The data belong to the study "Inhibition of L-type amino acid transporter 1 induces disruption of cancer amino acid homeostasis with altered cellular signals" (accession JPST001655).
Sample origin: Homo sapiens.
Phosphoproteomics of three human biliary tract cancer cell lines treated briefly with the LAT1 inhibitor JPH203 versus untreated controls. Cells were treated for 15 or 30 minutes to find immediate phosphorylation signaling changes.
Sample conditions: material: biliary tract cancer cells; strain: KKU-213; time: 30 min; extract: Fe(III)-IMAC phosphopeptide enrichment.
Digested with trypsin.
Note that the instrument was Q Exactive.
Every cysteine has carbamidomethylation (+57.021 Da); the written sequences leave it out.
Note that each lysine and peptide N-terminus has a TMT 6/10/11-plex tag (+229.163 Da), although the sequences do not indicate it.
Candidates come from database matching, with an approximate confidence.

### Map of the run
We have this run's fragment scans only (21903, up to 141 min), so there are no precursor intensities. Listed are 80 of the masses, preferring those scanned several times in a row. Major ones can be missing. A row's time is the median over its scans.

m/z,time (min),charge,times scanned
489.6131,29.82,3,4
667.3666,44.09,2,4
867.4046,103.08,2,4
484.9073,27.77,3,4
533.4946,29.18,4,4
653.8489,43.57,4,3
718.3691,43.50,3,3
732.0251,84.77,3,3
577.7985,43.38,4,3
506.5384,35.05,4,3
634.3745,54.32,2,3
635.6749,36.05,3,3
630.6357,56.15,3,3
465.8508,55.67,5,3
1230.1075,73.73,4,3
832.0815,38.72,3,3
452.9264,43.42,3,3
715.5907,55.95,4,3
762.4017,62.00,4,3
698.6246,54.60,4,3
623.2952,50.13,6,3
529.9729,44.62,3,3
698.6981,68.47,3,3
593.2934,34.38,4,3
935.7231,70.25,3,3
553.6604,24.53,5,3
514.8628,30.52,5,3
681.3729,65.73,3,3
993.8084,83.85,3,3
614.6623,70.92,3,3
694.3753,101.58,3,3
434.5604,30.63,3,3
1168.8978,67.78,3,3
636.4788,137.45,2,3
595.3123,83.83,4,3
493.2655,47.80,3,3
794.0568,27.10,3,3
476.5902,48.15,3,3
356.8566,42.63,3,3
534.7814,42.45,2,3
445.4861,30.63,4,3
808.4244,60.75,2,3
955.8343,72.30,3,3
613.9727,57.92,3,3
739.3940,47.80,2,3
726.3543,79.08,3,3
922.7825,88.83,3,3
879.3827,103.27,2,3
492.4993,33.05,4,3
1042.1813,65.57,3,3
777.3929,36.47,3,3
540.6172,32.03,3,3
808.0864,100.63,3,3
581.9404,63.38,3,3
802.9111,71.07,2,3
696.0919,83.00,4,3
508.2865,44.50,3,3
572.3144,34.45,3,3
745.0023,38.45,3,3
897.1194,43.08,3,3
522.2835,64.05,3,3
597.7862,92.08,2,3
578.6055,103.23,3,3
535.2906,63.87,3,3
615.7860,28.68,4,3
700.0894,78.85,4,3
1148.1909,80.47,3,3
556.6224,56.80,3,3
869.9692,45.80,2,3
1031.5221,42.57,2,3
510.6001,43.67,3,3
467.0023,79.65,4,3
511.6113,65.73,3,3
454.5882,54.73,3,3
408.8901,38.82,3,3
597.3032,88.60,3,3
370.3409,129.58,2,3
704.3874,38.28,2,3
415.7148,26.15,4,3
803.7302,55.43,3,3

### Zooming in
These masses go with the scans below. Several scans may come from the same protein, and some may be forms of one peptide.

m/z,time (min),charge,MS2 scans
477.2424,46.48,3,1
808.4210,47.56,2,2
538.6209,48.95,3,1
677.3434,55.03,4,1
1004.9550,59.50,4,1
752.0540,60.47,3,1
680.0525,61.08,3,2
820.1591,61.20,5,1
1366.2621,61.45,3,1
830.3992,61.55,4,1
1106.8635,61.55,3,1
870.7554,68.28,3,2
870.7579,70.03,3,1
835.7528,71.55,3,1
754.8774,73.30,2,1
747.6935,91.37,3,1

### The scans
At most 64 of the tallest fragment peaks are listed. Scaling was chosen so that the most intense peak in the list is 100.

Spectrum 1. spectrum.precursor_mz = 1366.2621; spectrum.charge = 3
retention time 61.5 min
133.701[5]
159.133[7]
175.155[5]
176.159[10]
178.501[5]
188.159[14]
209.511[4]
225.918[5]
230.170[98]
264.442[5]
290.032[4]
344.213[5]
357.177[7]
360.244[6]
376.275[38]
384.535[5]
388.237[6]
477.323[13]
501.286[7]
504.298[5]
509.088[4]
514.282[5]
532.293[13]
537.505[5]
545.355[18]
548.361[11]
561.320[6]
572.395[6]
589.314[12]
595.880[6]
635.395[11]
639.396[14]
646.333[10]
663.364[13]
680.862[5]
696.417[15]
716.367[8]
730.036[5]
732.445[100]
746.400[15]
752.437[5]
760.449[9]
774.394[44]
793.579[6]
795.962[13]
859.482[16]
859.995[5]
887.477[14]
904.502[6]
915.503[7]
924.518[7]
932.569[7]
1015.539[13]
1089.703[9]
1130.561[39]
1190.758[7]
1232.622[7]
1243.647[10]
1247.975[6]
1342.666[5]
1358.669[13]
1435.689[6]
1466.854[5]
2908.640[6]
Plausible peptides:
- GTGSGGQLQDLDCS[Phospho]S[Phospho]S[Phospho]DDEGAAQNSTKPSATK - 0.90
Protein: Signal recognition particle receptor subunit alpha (SRPRA, P08240)
Ions assigned: {"230.170": "cleaved tag", "357.177": "internal LQD", "360.244": "a2+", "376.275": "y1+", "388.237": "b2+", "477.323": "y2+", "504.298": "a4+", "514.282": "b4-H2O+", "532.293": "b4+", "545.355": "y6++", "548.361": "y3+", "561.320": "a5+", "589.314": "b5+", "595.880": "y7++", "635.395": "y4+", "639.396": "y8++", "646.333": "b6+", "696.417": "y9++", "732.445": "y5+", "746.400": "a7+", "760.449": "y10++", "774.394": "b7+", "795.962": "y11++", "859.482": "a8+", "859.995": "y13++", "887.477": "b8+", "915.503": "y14-H2O++", "924.518": "y14++", "1015.539": "b9+", "1089.703": "y6+", "1130.561": "b10+", "1190.758": "y7+", "1243.647": "b11+", "1358.669": "b12+"}

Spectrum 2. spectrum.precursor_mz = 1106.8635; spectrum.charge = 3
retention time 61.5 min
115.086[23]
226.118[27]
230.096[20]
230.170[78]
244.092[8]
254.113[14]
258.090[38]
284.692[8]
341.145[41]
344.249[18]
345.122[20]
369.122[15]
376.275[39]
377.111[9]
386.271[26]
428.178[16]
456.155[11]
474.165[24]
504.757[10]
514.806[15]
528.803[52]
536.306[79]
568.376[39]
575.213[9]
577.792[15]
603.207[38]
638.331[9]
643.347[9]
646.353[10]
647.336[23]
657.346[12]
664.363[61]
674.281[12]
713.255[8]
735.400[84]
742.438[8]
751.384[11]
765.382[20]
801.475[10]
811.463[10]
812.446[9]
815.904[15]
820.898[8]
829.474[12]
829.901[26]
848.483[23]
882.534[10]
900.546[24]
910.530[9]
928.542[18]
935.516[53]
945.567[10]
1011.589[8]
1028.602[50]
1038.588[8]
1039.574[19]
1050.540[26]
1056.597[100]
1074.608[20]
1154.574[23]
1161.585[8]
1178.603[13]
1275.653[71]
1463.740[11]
Plausible peptides:
- RIS[Phospho]SSSVQPCSEEVSTPQDSLAQCK - 0.70
- RISSS[Phospho]SVQPCSEEVSTPQDSLAQCK - 0.10
- RISSSS[Phospho]VQPCSEEVSTPQDSLAQCK - 0.10
- RISS[Phospho]SSVQPCSEEVSTPQDSLAQCK - 0.05
Protein: Probable helicase with zinc finger domain (HELZ, P42694)
Ions assigned for the leading candidate: {"226.118": "internal QP", "230.096": "internal PC-CO", "230.170": "cleaved tag", "244.092": "internal QD", "258.090": "internal PC", "284.692": "b3-H3PO4++", "341.145": "internal PQD", "345.122": "internal PCS", "376.275": "y1+", "377.111": "internal CSE", "386.271": "b1+", "428.178": "internal PQDS", "474.165": "internal PCSE", "504.757": "b7-H2O++", "528.803": "b8-H3PO4++", "536.306": "y2+", "568.376": "b3-H3PO4+", "577.792": "b8++", "603.207": "internal PCSEE", "638.331": "y9++", "646.353": "y3-H2O+", "647.336": "y3-NH3+", "657.346": "b10-H3PO4++", "664.363": "y3+", "735.400": "y4+", "742.438": "b5-H3PO4+", "765.382": "b12-H3PO4++", "829.474": "b6-H3PO4+", "829.901": "b13-H3PO4++", "848.483": "y5+", "928.542": "b7-H3PO4+", "935.516": "y6+", "1050.540": "y7+", "1056.597": "b8-H3PO4+", "1154.574": "b8+", "1161.585": "y8-NH3+", "1178.603": "y8+", "1275.653": "y9+", "1463.740": "y11+"}

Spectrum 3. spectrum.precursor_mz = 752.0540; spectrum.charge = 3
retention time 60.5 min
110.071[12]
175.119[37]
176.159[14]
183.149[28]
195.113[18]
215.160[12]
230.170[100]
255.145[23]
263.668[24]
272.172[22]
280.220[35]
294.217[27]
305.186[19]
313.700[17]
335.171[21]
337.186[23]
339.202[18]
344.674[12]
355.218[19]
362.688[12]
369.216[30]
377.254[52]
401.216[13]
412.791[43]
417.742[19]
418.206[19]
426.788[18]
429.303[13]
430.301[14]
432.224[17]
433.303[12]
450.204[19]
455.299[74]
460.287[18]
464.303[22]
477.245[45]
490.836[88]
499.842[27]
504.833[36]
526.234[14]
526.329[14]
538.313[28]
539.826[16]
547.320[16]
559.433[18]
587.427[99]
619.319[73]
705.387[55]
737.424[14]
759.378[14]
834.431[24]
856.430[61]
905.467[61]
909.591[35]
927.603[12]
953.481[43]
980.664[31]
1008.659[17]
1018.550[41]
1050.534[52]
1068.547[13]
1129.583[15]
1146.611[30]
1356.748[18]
Plausible peptides:
- KPS[Phospho]VGVPPPAS[Phospho]PSYPR - 0.99
Protein: NHS-like protein 3 (NHSL3, Q9P206)
Ions assigned: {"175.119": "y1+", "195.113": "internal PP", "230.170": "cleaved tag", "255.145": "y2-NH3+", "272.172": "y2+", "294.217": "b1++", "344.674": "y6-H3PO4++", "377.254": "b3-H3PO4++", "418.206": "y3-NH3+", "426.788": "b4-H3PO4++", "455.299": "b5-H3PO4++", "477.245": "y9-H3PO4++", "504.833": "b6-H3PO4++", "526.234": "y9++", "559.433": "a1+", "587.427": "b1+", "619.319": "y5+", "759.378": "y7-H3PO4+", "856.430": "y8-H3PO4+", "909.591": "b5-H3PO4+", "953.481": "y9-H3PO4+", "1008.659": "b6-H3PO4+", "1050.534": "y10-H3PO4+"}

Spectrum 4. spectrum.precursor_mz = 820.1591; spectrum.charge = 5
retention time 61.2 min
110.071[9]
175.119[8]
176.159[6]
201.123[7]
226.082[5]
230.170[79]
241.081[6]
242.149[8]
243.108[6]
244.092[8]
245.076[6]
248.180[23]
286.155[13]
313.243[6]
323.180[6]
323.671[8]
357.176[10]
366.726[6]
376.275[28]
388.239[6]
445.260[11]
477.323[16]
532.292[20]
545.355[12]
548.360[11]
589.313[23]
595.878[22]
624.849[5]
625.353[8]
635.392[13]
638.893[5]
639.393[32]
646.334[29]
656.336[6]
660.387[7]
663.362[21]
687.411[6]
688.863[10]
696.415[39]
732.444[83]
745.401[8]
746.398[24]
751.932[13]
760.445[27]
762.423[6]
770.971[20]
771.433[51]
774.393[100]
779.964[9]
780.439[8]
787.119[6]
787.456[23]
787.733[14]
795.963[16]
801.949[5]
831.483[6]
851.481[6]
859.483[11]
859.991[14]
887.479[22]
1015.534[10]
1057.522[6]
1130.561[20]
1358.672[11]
The same neutral mass as scan 1, at another charge and at about the same time. Shared peaks include that scan's y5+, y6++, y7++, y8++, y9++, y10++, y11++ and y13++.
Plausible peptides:
- GTGSGGQLQDLDCS[Phospho]S[Phospho]S[Phospho]DDEGAAQNSTKPSATK - 0.95
Protein: Signal recognition particle receptor subunit alpha (SRPRA, P08240)
Ions assigned: {"230.170": "cleaved tag", "242.149": "internal QL", "243.108": "internal QN", "244.092": "internal QD", "245.076": "internal DE", "357.176": "internal LQD", "366.726": "y5++", "376.275": "y1+", "388.239": "b2+", "445.260": "b3+", "477.323": "y2+", "532.292": "b4+", "545.355": "y6++", "548.360": "y3+", "589.313": "b5+", "595.878": "y7++", "635.392": "y4+", "639.393": "y8++", "646.334": "b6+", "660.387": "internal NSTK", "687.411": "y9-H2O++", "696.415": "y9++", "732.444": "y5+", "746.398": "a7+", "751.932": "y10-NH3++", "760.445": "y10++", "774.393": "b7+", "787.456": "y11-NH3++", "795.963": "y11++", "831.483": "y12++", "851.481": "y13-NH3++", "859.483": "a8+", "859.991": "y13++", "887.479": "b8+", "1015.534": "b9+", "1130.561": "b10+", "1358.672": "b12+"}

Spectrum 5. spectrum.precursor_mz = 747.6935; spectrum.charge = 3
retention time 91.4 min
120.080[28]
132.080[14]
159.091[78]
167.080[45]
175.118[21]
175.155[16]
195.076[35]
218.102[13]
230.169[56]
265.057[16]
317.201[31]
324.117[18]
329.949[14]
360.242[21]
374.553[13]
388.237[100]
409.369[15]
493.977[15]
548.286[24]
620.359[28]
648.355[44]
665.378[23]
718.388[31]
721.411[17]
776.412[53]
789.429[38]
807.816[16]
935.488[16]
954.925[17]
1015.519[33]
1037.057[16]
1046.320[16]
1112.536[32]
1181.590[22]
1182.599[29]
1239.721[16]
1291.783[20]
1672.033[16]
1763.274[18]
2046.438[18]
Plausible peptides:
- SAPYQWPS[Phospho]PEAGIELMR - 0.99
Protein: Actin filament-associated protein 1-like 2 (AFAP1L2, Q8N4X5)
Ions assigned: {"159.091": "Imm-W", "175.118": "y1+", "230.169": "cleaved tag", "265.057": "internal PS[Phospho]", "317.201": "b1+", "360.242": "a2+", "388.237": "b2+", "548.286": "y4+", "620.359": "a4+", "648.355": "b4+", "718.388": "y6+", "776.412": "b5+", "789.429": "y7+", "1015.519": "y9+", "1181.590": "y11-H3PO4+", "1182.599": "y11-H3PO4+ iso1"}

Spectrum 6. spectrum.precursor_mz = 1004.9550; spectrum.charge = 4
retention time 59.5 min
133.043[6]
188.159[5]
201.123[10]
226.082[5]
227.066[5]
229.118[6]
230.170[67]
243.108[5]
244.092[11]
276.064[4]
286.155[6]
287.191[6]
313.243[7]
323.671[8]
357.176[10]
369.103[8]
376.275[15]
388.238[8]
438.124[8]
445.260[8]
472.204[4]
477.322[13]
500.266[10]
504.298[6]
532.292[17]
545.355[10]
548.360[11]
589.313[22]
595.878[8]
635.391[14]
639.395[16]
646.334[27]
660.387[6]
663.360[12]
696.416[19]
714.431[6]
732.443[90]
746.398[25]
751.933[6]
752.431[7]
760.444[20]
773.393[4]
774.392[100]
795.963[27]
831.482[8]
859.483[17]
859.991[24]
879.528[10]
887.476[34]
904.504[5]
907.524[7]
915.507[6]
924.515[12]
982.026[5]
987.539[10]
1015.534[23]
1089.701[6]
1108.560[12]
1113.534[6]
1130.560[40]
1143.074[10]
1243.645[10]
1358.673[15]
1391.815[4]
Plausible peptides:
- GTGSGGQLQDLDCS[Phospho]S[Phospho]SDDEGAAQNSTKPSATK - 0.35
- GTGSGGQLQDLDCSS[Phospho]S[Phospho]DDEGAAQNSTKPSATK - 0.35
- GTGSGGQLQDLDCS[Phospho]SS[Phospho]DDEGAAQNSTKPSATK - 0.30
Protein: Signal recognition particle receptor subunit alpha (SRPRA, P08240)
Ions assigned for the leading candidate: {"133.043": "Imm-C(cam)", "201.123": "internal DL-CO", "229.118": "internal DL", "230.170": "cleaved tag", "243.108": "internal QN", "244.092": "internal QD", "276.064": "internal DC", "287.191": "b1+", "357.176": "internal LQD", "376.275": "y1+", "388.238": "b2+", "445.260": "b3+", "472.204": "internal QDLD", "477.322": "y2+", "504.298": "a4+", "532.292": "b4+", "545.355": "y6++", "548.360": "y3+", "589.313": "b5+", "595.878": "y7++", "635.391": "y4+", "639.395": "y8++", "646.334": "b6+", "660.387": "internal NSTK", "696.416": "y9++", "714.431": "y5-H2O+", "732.443": "y5+", "746.398": "a7+", "751.933": "y10-NH3++", "752.431": "y10-NH3++ iso1", "760.444": "y10++", "774.392": "b7+", "795.963": "y11++", "831.482": "y12++", "859.483": "a8+", "859.991": "y13++", "887.476": "b8+", "915.507": "y14-H2O++", "924.515": "y14++", "982.026": "y15++", "987.539": "a9+", "1015.534": "b9+", "1089.701": "y6+", "1113.534": "b10-NH3+", "1130.560": "b10+", "1243.645": "b11+", "1358.673": "b12+", "1391.815": "y9+"}

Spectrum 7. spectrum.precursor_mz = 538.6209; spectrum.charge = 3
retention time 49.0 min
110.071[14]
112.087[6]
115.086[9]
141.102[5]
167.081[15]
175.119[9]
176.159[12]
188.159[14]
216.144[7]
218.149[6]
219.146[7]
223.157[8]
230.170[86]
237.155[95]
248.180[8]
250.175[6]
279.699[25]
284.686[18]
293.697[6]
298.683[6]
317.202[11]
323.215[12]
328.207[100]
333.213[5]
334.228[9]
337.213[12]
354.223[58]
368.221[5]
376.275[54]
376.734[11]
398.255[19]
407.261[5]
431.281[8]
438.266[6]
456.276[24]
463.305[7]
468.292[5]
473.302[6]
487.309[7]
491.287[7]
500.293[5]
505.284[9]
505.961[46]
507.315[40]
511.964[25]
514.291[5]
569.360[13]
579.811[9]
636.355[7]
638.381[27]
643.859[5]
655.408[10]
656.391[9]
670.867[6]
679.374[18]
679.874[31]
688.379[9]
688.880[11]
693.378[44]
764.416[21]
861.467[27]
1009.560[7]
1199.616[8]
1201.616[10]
Plausible peptides:
- SRLS[Phospho]PAGEMK - 0.99
Protein: Bcl-2-like protein 13 (BCL2L13, Q9BXK5)
Ions assigned: {"112.087": "Imm-R-NH3", "230.170": "cleaved tag", "237.155": "b2++", "293.697": "b3++", "317.202": "b1+", "328.207": "b4-H3PO4++", "376.275": "y1+", "376.734": "b5-H3PO4++", "456.276": "b2-NH3+", "473.302": "b2+", "505.284": "b8-H3PO4++", "505.961": "precursor-H3PO4+++", "507.315": "y2+", "569.360": "b3-NH3+", "636.355": "y3+", "655.408": "b4-H3PO4+", "693.378": "y4+", "764.416": "y5+", "861.467": "y6+", "1009.560": "b8-H3PO4+"}

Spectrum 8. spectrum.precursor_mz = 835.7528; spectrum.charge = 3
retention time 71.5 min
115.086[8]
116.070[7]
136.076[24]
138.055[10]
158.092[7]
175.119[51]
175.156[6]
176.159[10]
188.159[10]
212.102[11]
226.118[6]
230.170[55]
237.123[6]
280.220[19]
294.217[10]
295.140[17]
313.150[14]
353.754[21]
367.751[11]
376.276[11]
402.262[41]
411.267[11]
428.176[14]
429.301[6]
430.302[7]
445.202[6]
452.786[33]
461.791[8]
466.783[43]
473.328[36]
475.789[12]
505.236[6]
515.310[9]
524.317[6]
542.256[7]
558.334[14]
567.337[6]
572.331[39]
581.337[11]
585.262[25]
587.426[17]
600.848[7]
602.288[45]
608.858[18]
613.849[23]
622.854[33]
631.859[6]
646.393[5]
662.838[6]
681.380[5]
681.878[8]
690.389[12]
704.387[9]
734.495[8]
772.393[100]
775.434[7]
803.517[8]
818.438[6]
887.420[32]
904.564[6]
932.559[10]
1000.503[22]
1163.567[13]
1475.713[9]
Plausible peptides:
- KFS[Phospho]EPNTYIDGLPSQDR - 0.95
Protein: Actin filament-associated protein 1-like 2 (AFAP1L2, Q8N4X5)
Ions assigned: {"136.076": "Imm-Y", "158.092": "y1-NH3+", "175.119": "y1+", "212.102": "internal PN", "230.170": "cleaved tag", "294.217": "b1++", "295.140": "internal PNT-H2O", "313.150": "internal PNT", "367.751": "b2++", "402.262": "b3-H3PO4++", "428.176": "internal PSQD", "466.783": "b4-H3PO4++", "505.236": "y4+", "515.310": "b5-H3PO4++", "572.331": "b6-H3PO4++", "585.262": "y5-NH3+", "587.426": "b1+", "602.288": "y5+", "622.854": "b7-H3PO4++", "662.838": "b7-H2O++", "704.387": "b8-H3PO4++", "734.495": "b2+", "772.393": "y7+", "803.517": "b3-H3PO4+", "818.438": "b10-H3PO4++", "887.420": "y8+", "932.559": "b4-H3PO4+", "1000.503": "y9+", "1163.567": "y10+", "1475.713": "y13+"}

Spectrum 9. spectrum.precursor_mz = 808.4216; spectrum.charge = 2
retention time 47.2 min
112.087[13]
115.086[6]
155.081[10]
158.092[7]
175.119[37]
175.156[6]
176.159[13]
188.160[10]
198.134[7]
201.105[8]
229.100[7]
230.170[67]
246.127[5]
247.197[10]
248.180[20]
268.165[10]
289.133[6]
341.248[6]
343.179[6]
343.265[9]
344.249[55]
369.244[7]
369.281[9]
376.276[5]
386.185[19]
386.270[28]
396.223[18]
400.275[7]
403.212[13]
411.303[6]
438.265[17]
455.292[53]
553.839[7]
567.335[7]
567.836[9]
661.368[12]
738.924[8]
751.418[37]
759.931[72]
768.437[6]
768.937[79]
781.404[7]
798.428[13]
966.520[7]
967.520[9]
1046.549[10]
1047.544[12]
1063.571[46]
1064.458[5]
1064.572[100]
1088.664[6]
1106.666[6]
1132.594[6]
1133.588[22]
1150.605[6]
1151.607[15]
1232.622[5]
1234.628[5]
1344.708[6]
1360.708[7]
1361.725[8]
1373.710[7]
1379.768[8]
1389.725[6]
Plausible peptides:
- RS[Phospho]PPAPGLQPMR - 0.99
Protein: Fos-related antigen 2 (FOSL2, P15408)
Ions assigned: {"112.087": "Imm-R-NH3", "158.092": "y1-NH3+", "175.119": "y1+", "230.170": "cleaved tag", "268.165": "internal PGL", "289.133": "y2-NH3+", "386.185": "y3-NH3+", "386.270": "b1+", "396.223": "internal PGLQ", "403.212": "y3+", "455.292": "b2-H3PO4+", "781.404": "y7-NH3+", "798.428": "y7+", "966.520": "y9+", "1046.549": "y10-NH3+", "1047.544": "y10-NH3+ iso1", "1063.571": "y10+", "1132.594": "y11-H3PO4+"}

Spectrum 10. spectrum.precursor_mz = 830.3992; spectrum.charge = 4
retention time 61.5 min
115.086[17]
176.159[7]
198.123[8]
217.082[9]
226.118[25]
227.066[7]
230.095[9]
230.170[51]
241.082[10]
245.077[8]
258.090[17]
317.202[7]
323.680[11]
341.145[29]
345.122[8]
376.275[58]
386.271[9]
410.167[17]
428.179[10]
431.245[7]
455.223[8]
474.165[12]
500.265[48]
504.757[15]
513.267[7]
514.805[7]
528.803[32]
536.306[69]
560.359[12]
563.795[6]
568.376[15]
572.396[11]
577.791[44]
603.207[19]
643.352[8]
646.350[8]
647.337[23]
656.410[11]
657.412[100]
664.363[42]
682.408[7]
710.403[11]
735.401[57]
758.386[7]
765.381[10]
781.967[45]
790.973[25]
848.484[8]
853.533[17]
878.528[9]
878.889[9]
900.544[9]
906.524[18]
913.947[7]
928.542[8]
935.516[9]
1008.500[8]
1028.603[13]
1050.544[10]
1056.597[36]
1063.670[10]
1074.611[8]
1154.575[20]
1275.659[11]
Plausible peptides:
- RISSS[Phospho]SVQPCSEEVSTPQDSLAQCK - 0.35
- RISSSS[Phospho]VQPCSEEVSTPQDSLAQCK - 0.25
- RIS[Phospho]SSSVQPCSEEVSTPQDSLAQCK - 0.20
- RISS[Phospho]SSVQPCSEEVSTPQDSLAQCK - 0.20
Protein: Probable helicase with zinc finger domain (HELZ, P42694)
Ions assigned for the leading candidate: {"198.123": "internal QP-CO", "217.082": "internal SE", "226.118": "internal QP", "230.095": "internal PC-CO", "230.170": "cleaved tag", "258.090": "internal PC", "341.145": "internal PQD", "345.122": "internal PCS", "376.275": "y1+", "386.271": "b1+", "428.179": "internal PQDS", "455.223": "b6-H2O++", "474.165": "internal PCSE", "504.757": "b7-H2O++", "528.803": "b8-H3PO4++", "536.306": "y2+", "568.376": "b3-H2O+", "577.791": "b8++", "603.207": "internal PCSEE", "646.350": "y3-H2O+", "647.337": "y3-NH3+", "664.363": "y3+", "735.401": "y4+", "765.381": "b12-H3PO4++", "848.484": "y5+", "878.889": "b13++", "928.542": "b7-H3PO4+", "935.516": "y6+", "1008.500": "b7-H2O+", "1050.544": "y7+", "1056.597": "b8-H3PO4+", "1154.575": "b8+", "1275.659": "y9+"}

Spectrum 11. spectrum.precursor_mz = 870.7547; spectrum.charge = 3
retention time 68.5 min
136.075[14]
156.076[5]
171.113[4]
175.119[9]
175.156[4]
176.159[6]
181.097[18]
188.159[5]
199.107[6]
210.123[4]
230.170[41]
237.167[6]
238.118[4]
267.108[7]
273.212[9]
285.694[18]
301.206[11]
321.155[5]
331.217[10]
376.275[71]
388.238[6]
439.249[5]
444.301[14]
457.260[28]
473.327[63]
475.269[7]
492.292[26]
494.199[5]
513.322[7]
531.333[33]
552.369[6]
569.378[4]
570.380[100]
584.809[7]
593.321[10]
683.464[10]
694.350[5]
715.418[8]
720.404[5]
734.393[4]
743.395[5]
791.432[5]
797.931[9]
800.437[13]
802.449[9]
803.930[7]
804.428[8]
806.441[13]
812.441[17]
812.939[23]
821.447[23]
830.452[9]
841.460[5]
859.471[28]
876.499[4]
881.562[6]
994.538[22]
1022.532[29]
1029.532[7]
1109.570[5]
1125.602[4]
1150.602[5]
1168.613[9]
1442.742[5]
Plausible peptides:
- TLSPSSGYSSQS[Phospho]GT[Phospho]PTLPPK - 0.45
- TLSPSSGYSS[Phospho]QSGT[Phospho]PTLPPK - 0.30
- TLSPSSGYSS[Phospho]QS[Phospho]GTPTLPPK - 0.15
Protein: NHS-like protein 3 (NHSL3, Q9P206)
Ions assigned for the leading candidate: {"136.075": "Imm-Y", "171.113": "internal PT-CO", "181.097": "internal PT-H2O", "199.107": "internal PT", "230.170": "cleaved tag", "237.167": "y2++", "285.694": "y3++", "331.217": "b1+", "376.275": "y1+", "444.301": "b2+", "473.327": "y2+", "513.322": "b3-H2O+", "531.333": "b3+", "552.369": "y3-H2O+", "570.380": "y3+", "683.464": "y4+", "715.418": "b5+", "802.449": "b6+", "841.460": "b7-H2O+", "859.471": "b7+", "881.562": "y6+", "994.538": "a8+", "1022.532": "b8+", "1109.570": "b9+"}

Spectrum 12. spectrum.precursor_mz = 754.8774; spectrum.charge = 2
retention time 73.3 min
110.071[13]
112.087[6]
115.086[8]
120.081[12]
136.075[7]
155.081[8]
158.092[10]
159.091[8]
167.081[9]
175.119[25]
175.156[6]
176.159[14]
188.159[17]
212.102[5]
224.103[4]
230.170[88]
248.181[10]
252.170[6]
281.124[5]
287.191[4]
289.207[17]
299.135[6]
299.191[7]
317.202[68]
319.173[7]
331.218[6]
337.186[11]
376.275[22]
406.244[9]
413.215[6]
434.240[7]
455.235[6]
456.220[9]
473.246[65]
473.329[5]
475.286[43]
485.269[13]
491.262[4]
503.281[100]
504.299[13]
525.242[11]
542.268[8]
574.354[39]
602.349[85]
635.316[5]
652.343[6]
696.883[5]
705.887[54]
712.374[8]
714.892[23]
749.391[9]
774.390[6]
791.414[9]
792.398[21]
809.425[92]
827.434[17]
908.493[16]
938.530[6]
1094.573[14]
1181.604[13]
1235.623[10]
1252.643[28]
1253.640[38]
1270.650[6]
Plausible peptides:
- SWVPGLS[Phospho]PGGSR - 0.99
Protein: NHS-like protein 3 (NHSL3, Q9P206)
Ions assigned: {"112.087": "Imm-R-NH3", "155.081": "internal PG", "158.092": "y1-NH3+", "159.091": "Imm-W", "175.119": "y1+", "212.102": "internal PGG", "230.170": "cleaved tag", "289.207": "a1+", "299.135": "internal PGGS", "317.202": "b1+", "319.173": "y3+", "455.235": "y5-H2O+", "456.220": "y5-NH3+", "473.246": "y5+", "475.286": "a2+", "485.269": "b2-H2O+", "503.281": "b2+", "542.268": "y6-H3PO4+", "574.354": "a3+", "602.349": "b3+", "705.887": "precursor-H3PO4++", "712.374": "y8-H3PO4+", "809.425": "y9-H3PO4+", "908.493": "y10-H3PO4+", "938.530": "b7-H3PO4+", "1094.573": "y11-H3PO4+"}

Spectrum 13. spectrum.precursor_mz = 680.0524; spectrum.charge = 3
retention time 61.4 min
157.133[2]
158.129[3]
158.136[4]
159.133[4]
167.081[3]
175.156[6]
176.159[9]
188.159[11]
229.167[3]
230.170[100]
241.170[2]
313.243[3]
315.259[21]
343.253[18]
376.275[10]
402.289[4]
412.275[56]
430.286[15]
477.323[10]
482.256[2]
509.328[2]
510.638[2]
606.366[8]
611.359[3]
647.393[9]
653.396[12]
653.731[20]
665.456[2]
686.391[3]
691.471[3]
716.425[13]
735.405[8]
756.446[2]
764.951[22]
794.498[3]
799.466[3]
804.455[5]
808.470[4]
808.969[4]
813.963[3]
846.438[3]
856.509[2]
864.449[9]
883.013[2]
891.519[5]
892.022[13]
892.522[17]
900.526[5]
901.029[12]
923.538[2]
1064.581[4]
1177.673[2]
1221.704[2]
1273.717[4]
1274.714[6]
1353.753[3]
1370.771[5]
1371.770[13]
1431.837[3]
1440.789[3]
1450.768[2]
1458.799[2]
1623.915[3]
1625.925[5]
Plausible peptides:
- IS[Phospho]PPIKEEETK - 0.99
Protein: Zinc finger CCCH domain-containing protein 14 (ZC3H14, Q6PJT7)
Ions assigned: {"230.170": "cleaved tag", "315.259": "a1+", "343.253": "b1+", "376.275": "y1+", "412.275": "b2-H3PO4+", "477.323": "y2+", "482.256": "a2+", "509.328": "b3-H3PO4+", "606.366": "y3+", "611.359": "y6++", "647.393": "precursor-H3PO4+++", "665.456": "internal PPIK", "716.425": "y8++", "735.405": "y4+", "764.951": "y9++", "794.498": "internal PPIKE", "799.466": "y10-H3PO4++", "846.438": "y5-H2O+", "864.449": "y5+", "923.538": "internal PPIKEE", "1221.704": "y6+", "1431.837": "y8+"}

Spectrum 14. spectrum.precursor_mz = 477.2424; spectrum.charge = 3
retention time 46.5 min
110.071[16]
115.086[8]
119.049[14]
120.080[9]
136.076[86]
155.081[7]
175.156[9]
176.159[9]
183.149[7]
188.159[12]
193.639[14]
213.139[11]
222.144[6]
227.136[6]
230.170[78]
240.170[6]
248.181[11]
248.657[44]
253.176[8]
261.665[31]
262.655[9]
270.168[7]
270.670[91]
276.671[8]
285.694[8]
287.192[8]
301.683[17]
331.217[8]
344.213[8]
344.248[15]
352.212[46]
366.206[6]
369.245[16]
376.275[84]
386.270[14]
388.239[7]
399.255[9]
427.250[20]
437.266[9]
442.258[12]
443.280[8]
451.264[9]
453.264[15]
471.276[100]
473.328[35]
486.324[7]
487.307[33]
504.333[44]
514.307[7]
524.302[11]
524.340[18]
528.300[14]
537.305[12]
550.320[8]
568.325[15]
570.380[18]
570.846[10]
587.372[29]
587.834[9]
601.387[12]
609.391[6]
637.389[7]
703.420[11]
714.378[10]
Plausible peptides:
- SPGGGY[Phospho]EPK - 0.85
- S[Phospho]PGGGYEPK - 0.10
Protein: Iroquois-class homeodomain protein IRX-2 (IRX2, Q9BZI1)
Ions assigned for the leading candidate: {"136.076": "Imm-Y", "230.170": "cleaved tag", "376.275": "y1+", "443.280": "a3+", "453.264": "b3-H2O+", "471.276": "b3+", "473.328": "y2+", "528.300": "b4+"}

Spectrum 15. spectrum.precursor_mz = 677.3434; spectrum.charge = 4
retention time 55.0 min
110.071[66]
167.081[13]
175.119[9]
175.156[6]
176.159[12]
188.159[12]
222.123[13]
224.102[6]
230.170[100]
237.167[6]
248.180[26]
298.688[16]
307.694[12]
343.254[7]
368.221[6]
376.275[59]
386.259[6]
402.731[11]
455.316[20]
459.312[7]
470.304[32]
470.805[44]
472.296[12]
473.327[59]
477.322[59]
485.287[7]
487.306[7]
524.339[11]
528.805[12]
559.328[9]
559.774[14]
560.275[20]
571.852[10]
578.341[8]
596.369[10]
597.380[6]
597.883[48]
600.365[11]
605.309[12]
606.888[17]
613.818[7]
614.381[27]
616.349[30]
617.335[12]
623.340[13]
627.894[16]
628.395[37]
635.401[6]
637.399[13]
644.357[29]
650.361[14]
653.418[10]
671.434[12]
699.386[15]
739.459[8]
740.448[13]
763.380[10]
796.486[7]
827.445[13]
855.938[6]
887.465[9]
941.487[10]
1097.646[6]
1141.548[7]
Plausible peptides: no peptide assigned

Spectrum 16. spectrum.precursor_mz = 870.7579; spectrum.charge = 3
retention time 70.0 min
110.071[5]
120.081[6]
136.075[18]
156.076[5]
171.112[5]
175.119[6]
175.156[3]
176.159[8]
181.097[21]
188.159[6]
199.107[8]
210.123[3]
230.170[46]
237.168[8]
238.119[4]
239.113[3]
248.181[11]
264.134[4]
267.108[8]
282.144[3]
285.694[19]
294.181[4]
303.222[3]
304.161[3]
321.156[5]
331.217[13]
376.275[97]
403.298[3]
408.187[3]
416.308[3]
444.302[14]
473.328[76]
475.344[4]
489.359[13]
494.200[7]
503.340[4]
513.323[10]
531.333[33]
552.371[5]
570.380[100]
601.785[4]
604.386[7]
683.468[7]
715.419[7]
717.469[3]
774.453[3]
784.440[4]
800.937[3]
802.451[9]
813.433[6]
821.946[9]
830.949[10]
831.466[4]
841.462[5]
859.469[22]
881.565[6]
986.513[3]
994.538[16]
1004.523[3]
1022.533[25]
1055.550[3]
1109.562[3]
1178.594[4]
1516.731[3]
Plausible peptides:
- TLSPSSGYSS[Phospho]QSGT[Phospho]PTLPPK - 0.40
- TLSPSSGYSSQS[Phospho]GT[Phospho]PTLPPK - 0.40
- TLSPSSGYSS[Phospho]QS[Phospho]GTPTLPPK - 0.15
Protein: NHS-like protein 3 (NHSL3, Q9P206)
Ions assigned for the leading candidate: {"136.075": "Imm-Y", "171.112": "internal PT-CO", "181.097": "internal PT-H2O", "199.107": "internal PT", "230.170": "cleaved tag", "237.168": "y2++", "285.694": "y3++", "303.222": "a1+", "331.217": "b1+", "376.275": "y1+", "416.308": "a2+", "444.302": "b2+", "473.328": "y2+", "503.340": "a3+", "513.323": "b3-H2O+", "531.333": "b3+", "552.371": "y3-H2O+", "570.380": "y3+", "683.468": "y4+", "715.419": "b5+", "774.453": "a6+", "784.440": "b6-H2O+", "802.451": "b6+", "841.462": "b7-H2O+", "859.469": "b7+", "881.565": "y6+", "994.538": "a8+", "1004.523": "b8-H2O+", "1022.533": "b8+", "1109.562": "b9+", "1178.594": "b10-H3PO4+"}

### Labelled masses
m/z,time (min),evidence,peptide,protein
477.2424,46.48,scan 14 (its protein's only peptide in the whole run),SPGGGY[Phospho]EPK (site uncertain),IRX2 (rests on one peptide)
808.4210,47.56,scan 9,RS[Phospho]PPAPGLQPMR,FOSL2
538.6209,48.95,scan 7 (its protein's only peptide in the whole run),SRLS[Phospho]PAGEMK,BCL2L13 (rests on one peptide)
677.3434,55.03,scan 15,unknown,-
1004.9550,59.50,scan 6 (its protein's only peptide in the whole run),GTGSGGQLQDLDCS[Phospho]S[Phospho]SDDEGAAQNSTKPSATK (site uncertain),SRPRA (rests on one peptide)
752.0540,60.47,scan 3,KPS[Phospho]VGVPPPAS[Phospho]PSYPR,NHSL3
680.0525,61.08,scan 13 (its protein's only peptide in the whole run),IS[Phospho]PPIKEEETK,ZC3H14 (rests on one peptide)
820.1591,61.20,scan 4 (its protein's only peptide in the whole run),GTGSGGQLQDLDCS[Phospho]S[Phospho]S[Phospho]DDEGAAQNSTKPSATK,SRPRA (rests on one peptide)
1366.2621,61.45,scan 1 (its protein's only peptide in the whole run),GTGSGGQLQDLDCS[Phospho]S[Phospho]S[Phospho]DDEGAAQNSTKPSATK,SRPRA (rests on one peptide)
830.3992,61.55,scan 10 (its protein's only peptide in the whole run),RISSS[Phospho]SVQPCSEEVSTPQDSLAQCK (site uncertain),HELZ (rests on one peptide)
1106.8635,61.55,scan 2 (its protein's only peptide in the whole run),RIS[Phospho]SSSVQPCSEEVSTPQDSLAQCK (site uncertain),HELZ (rests on one peptide)
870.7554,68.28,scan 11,TLSPSSGYSSQS[Phospho]GT[Phospho]PTLPPK (site uncertain),NHSL3
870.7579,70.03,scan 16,TLSPSSGYSS[Phospho]QSGT[Phospho]PTLPPK (site uncertain),NHSL3
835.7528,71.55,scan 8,KFS[Phospho]EPNTYIDGLPSQDR,AFAP1L2
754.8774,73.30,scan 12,SWVPGLS[Phospho]PGGSR,NHSL3
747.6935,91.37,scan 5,SAPYQWPS[Phospho]PEAGIELMR,AFAP1L2

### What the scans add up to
- Scans 3, 11, 12 and 16: 3 peptides of NHS-like protein 3 (NHSL3, Q9P206). These scans cover residues 498-509, 518-537 and 969-984 of its 1035 residues.
- Scans 5 and 8: 2 peptides of Actin filament-associated protein 1-like 2 (AFAP1L2, Q8N4X5). These scans cover residues 158-174 and 482-498 of its 818 residues.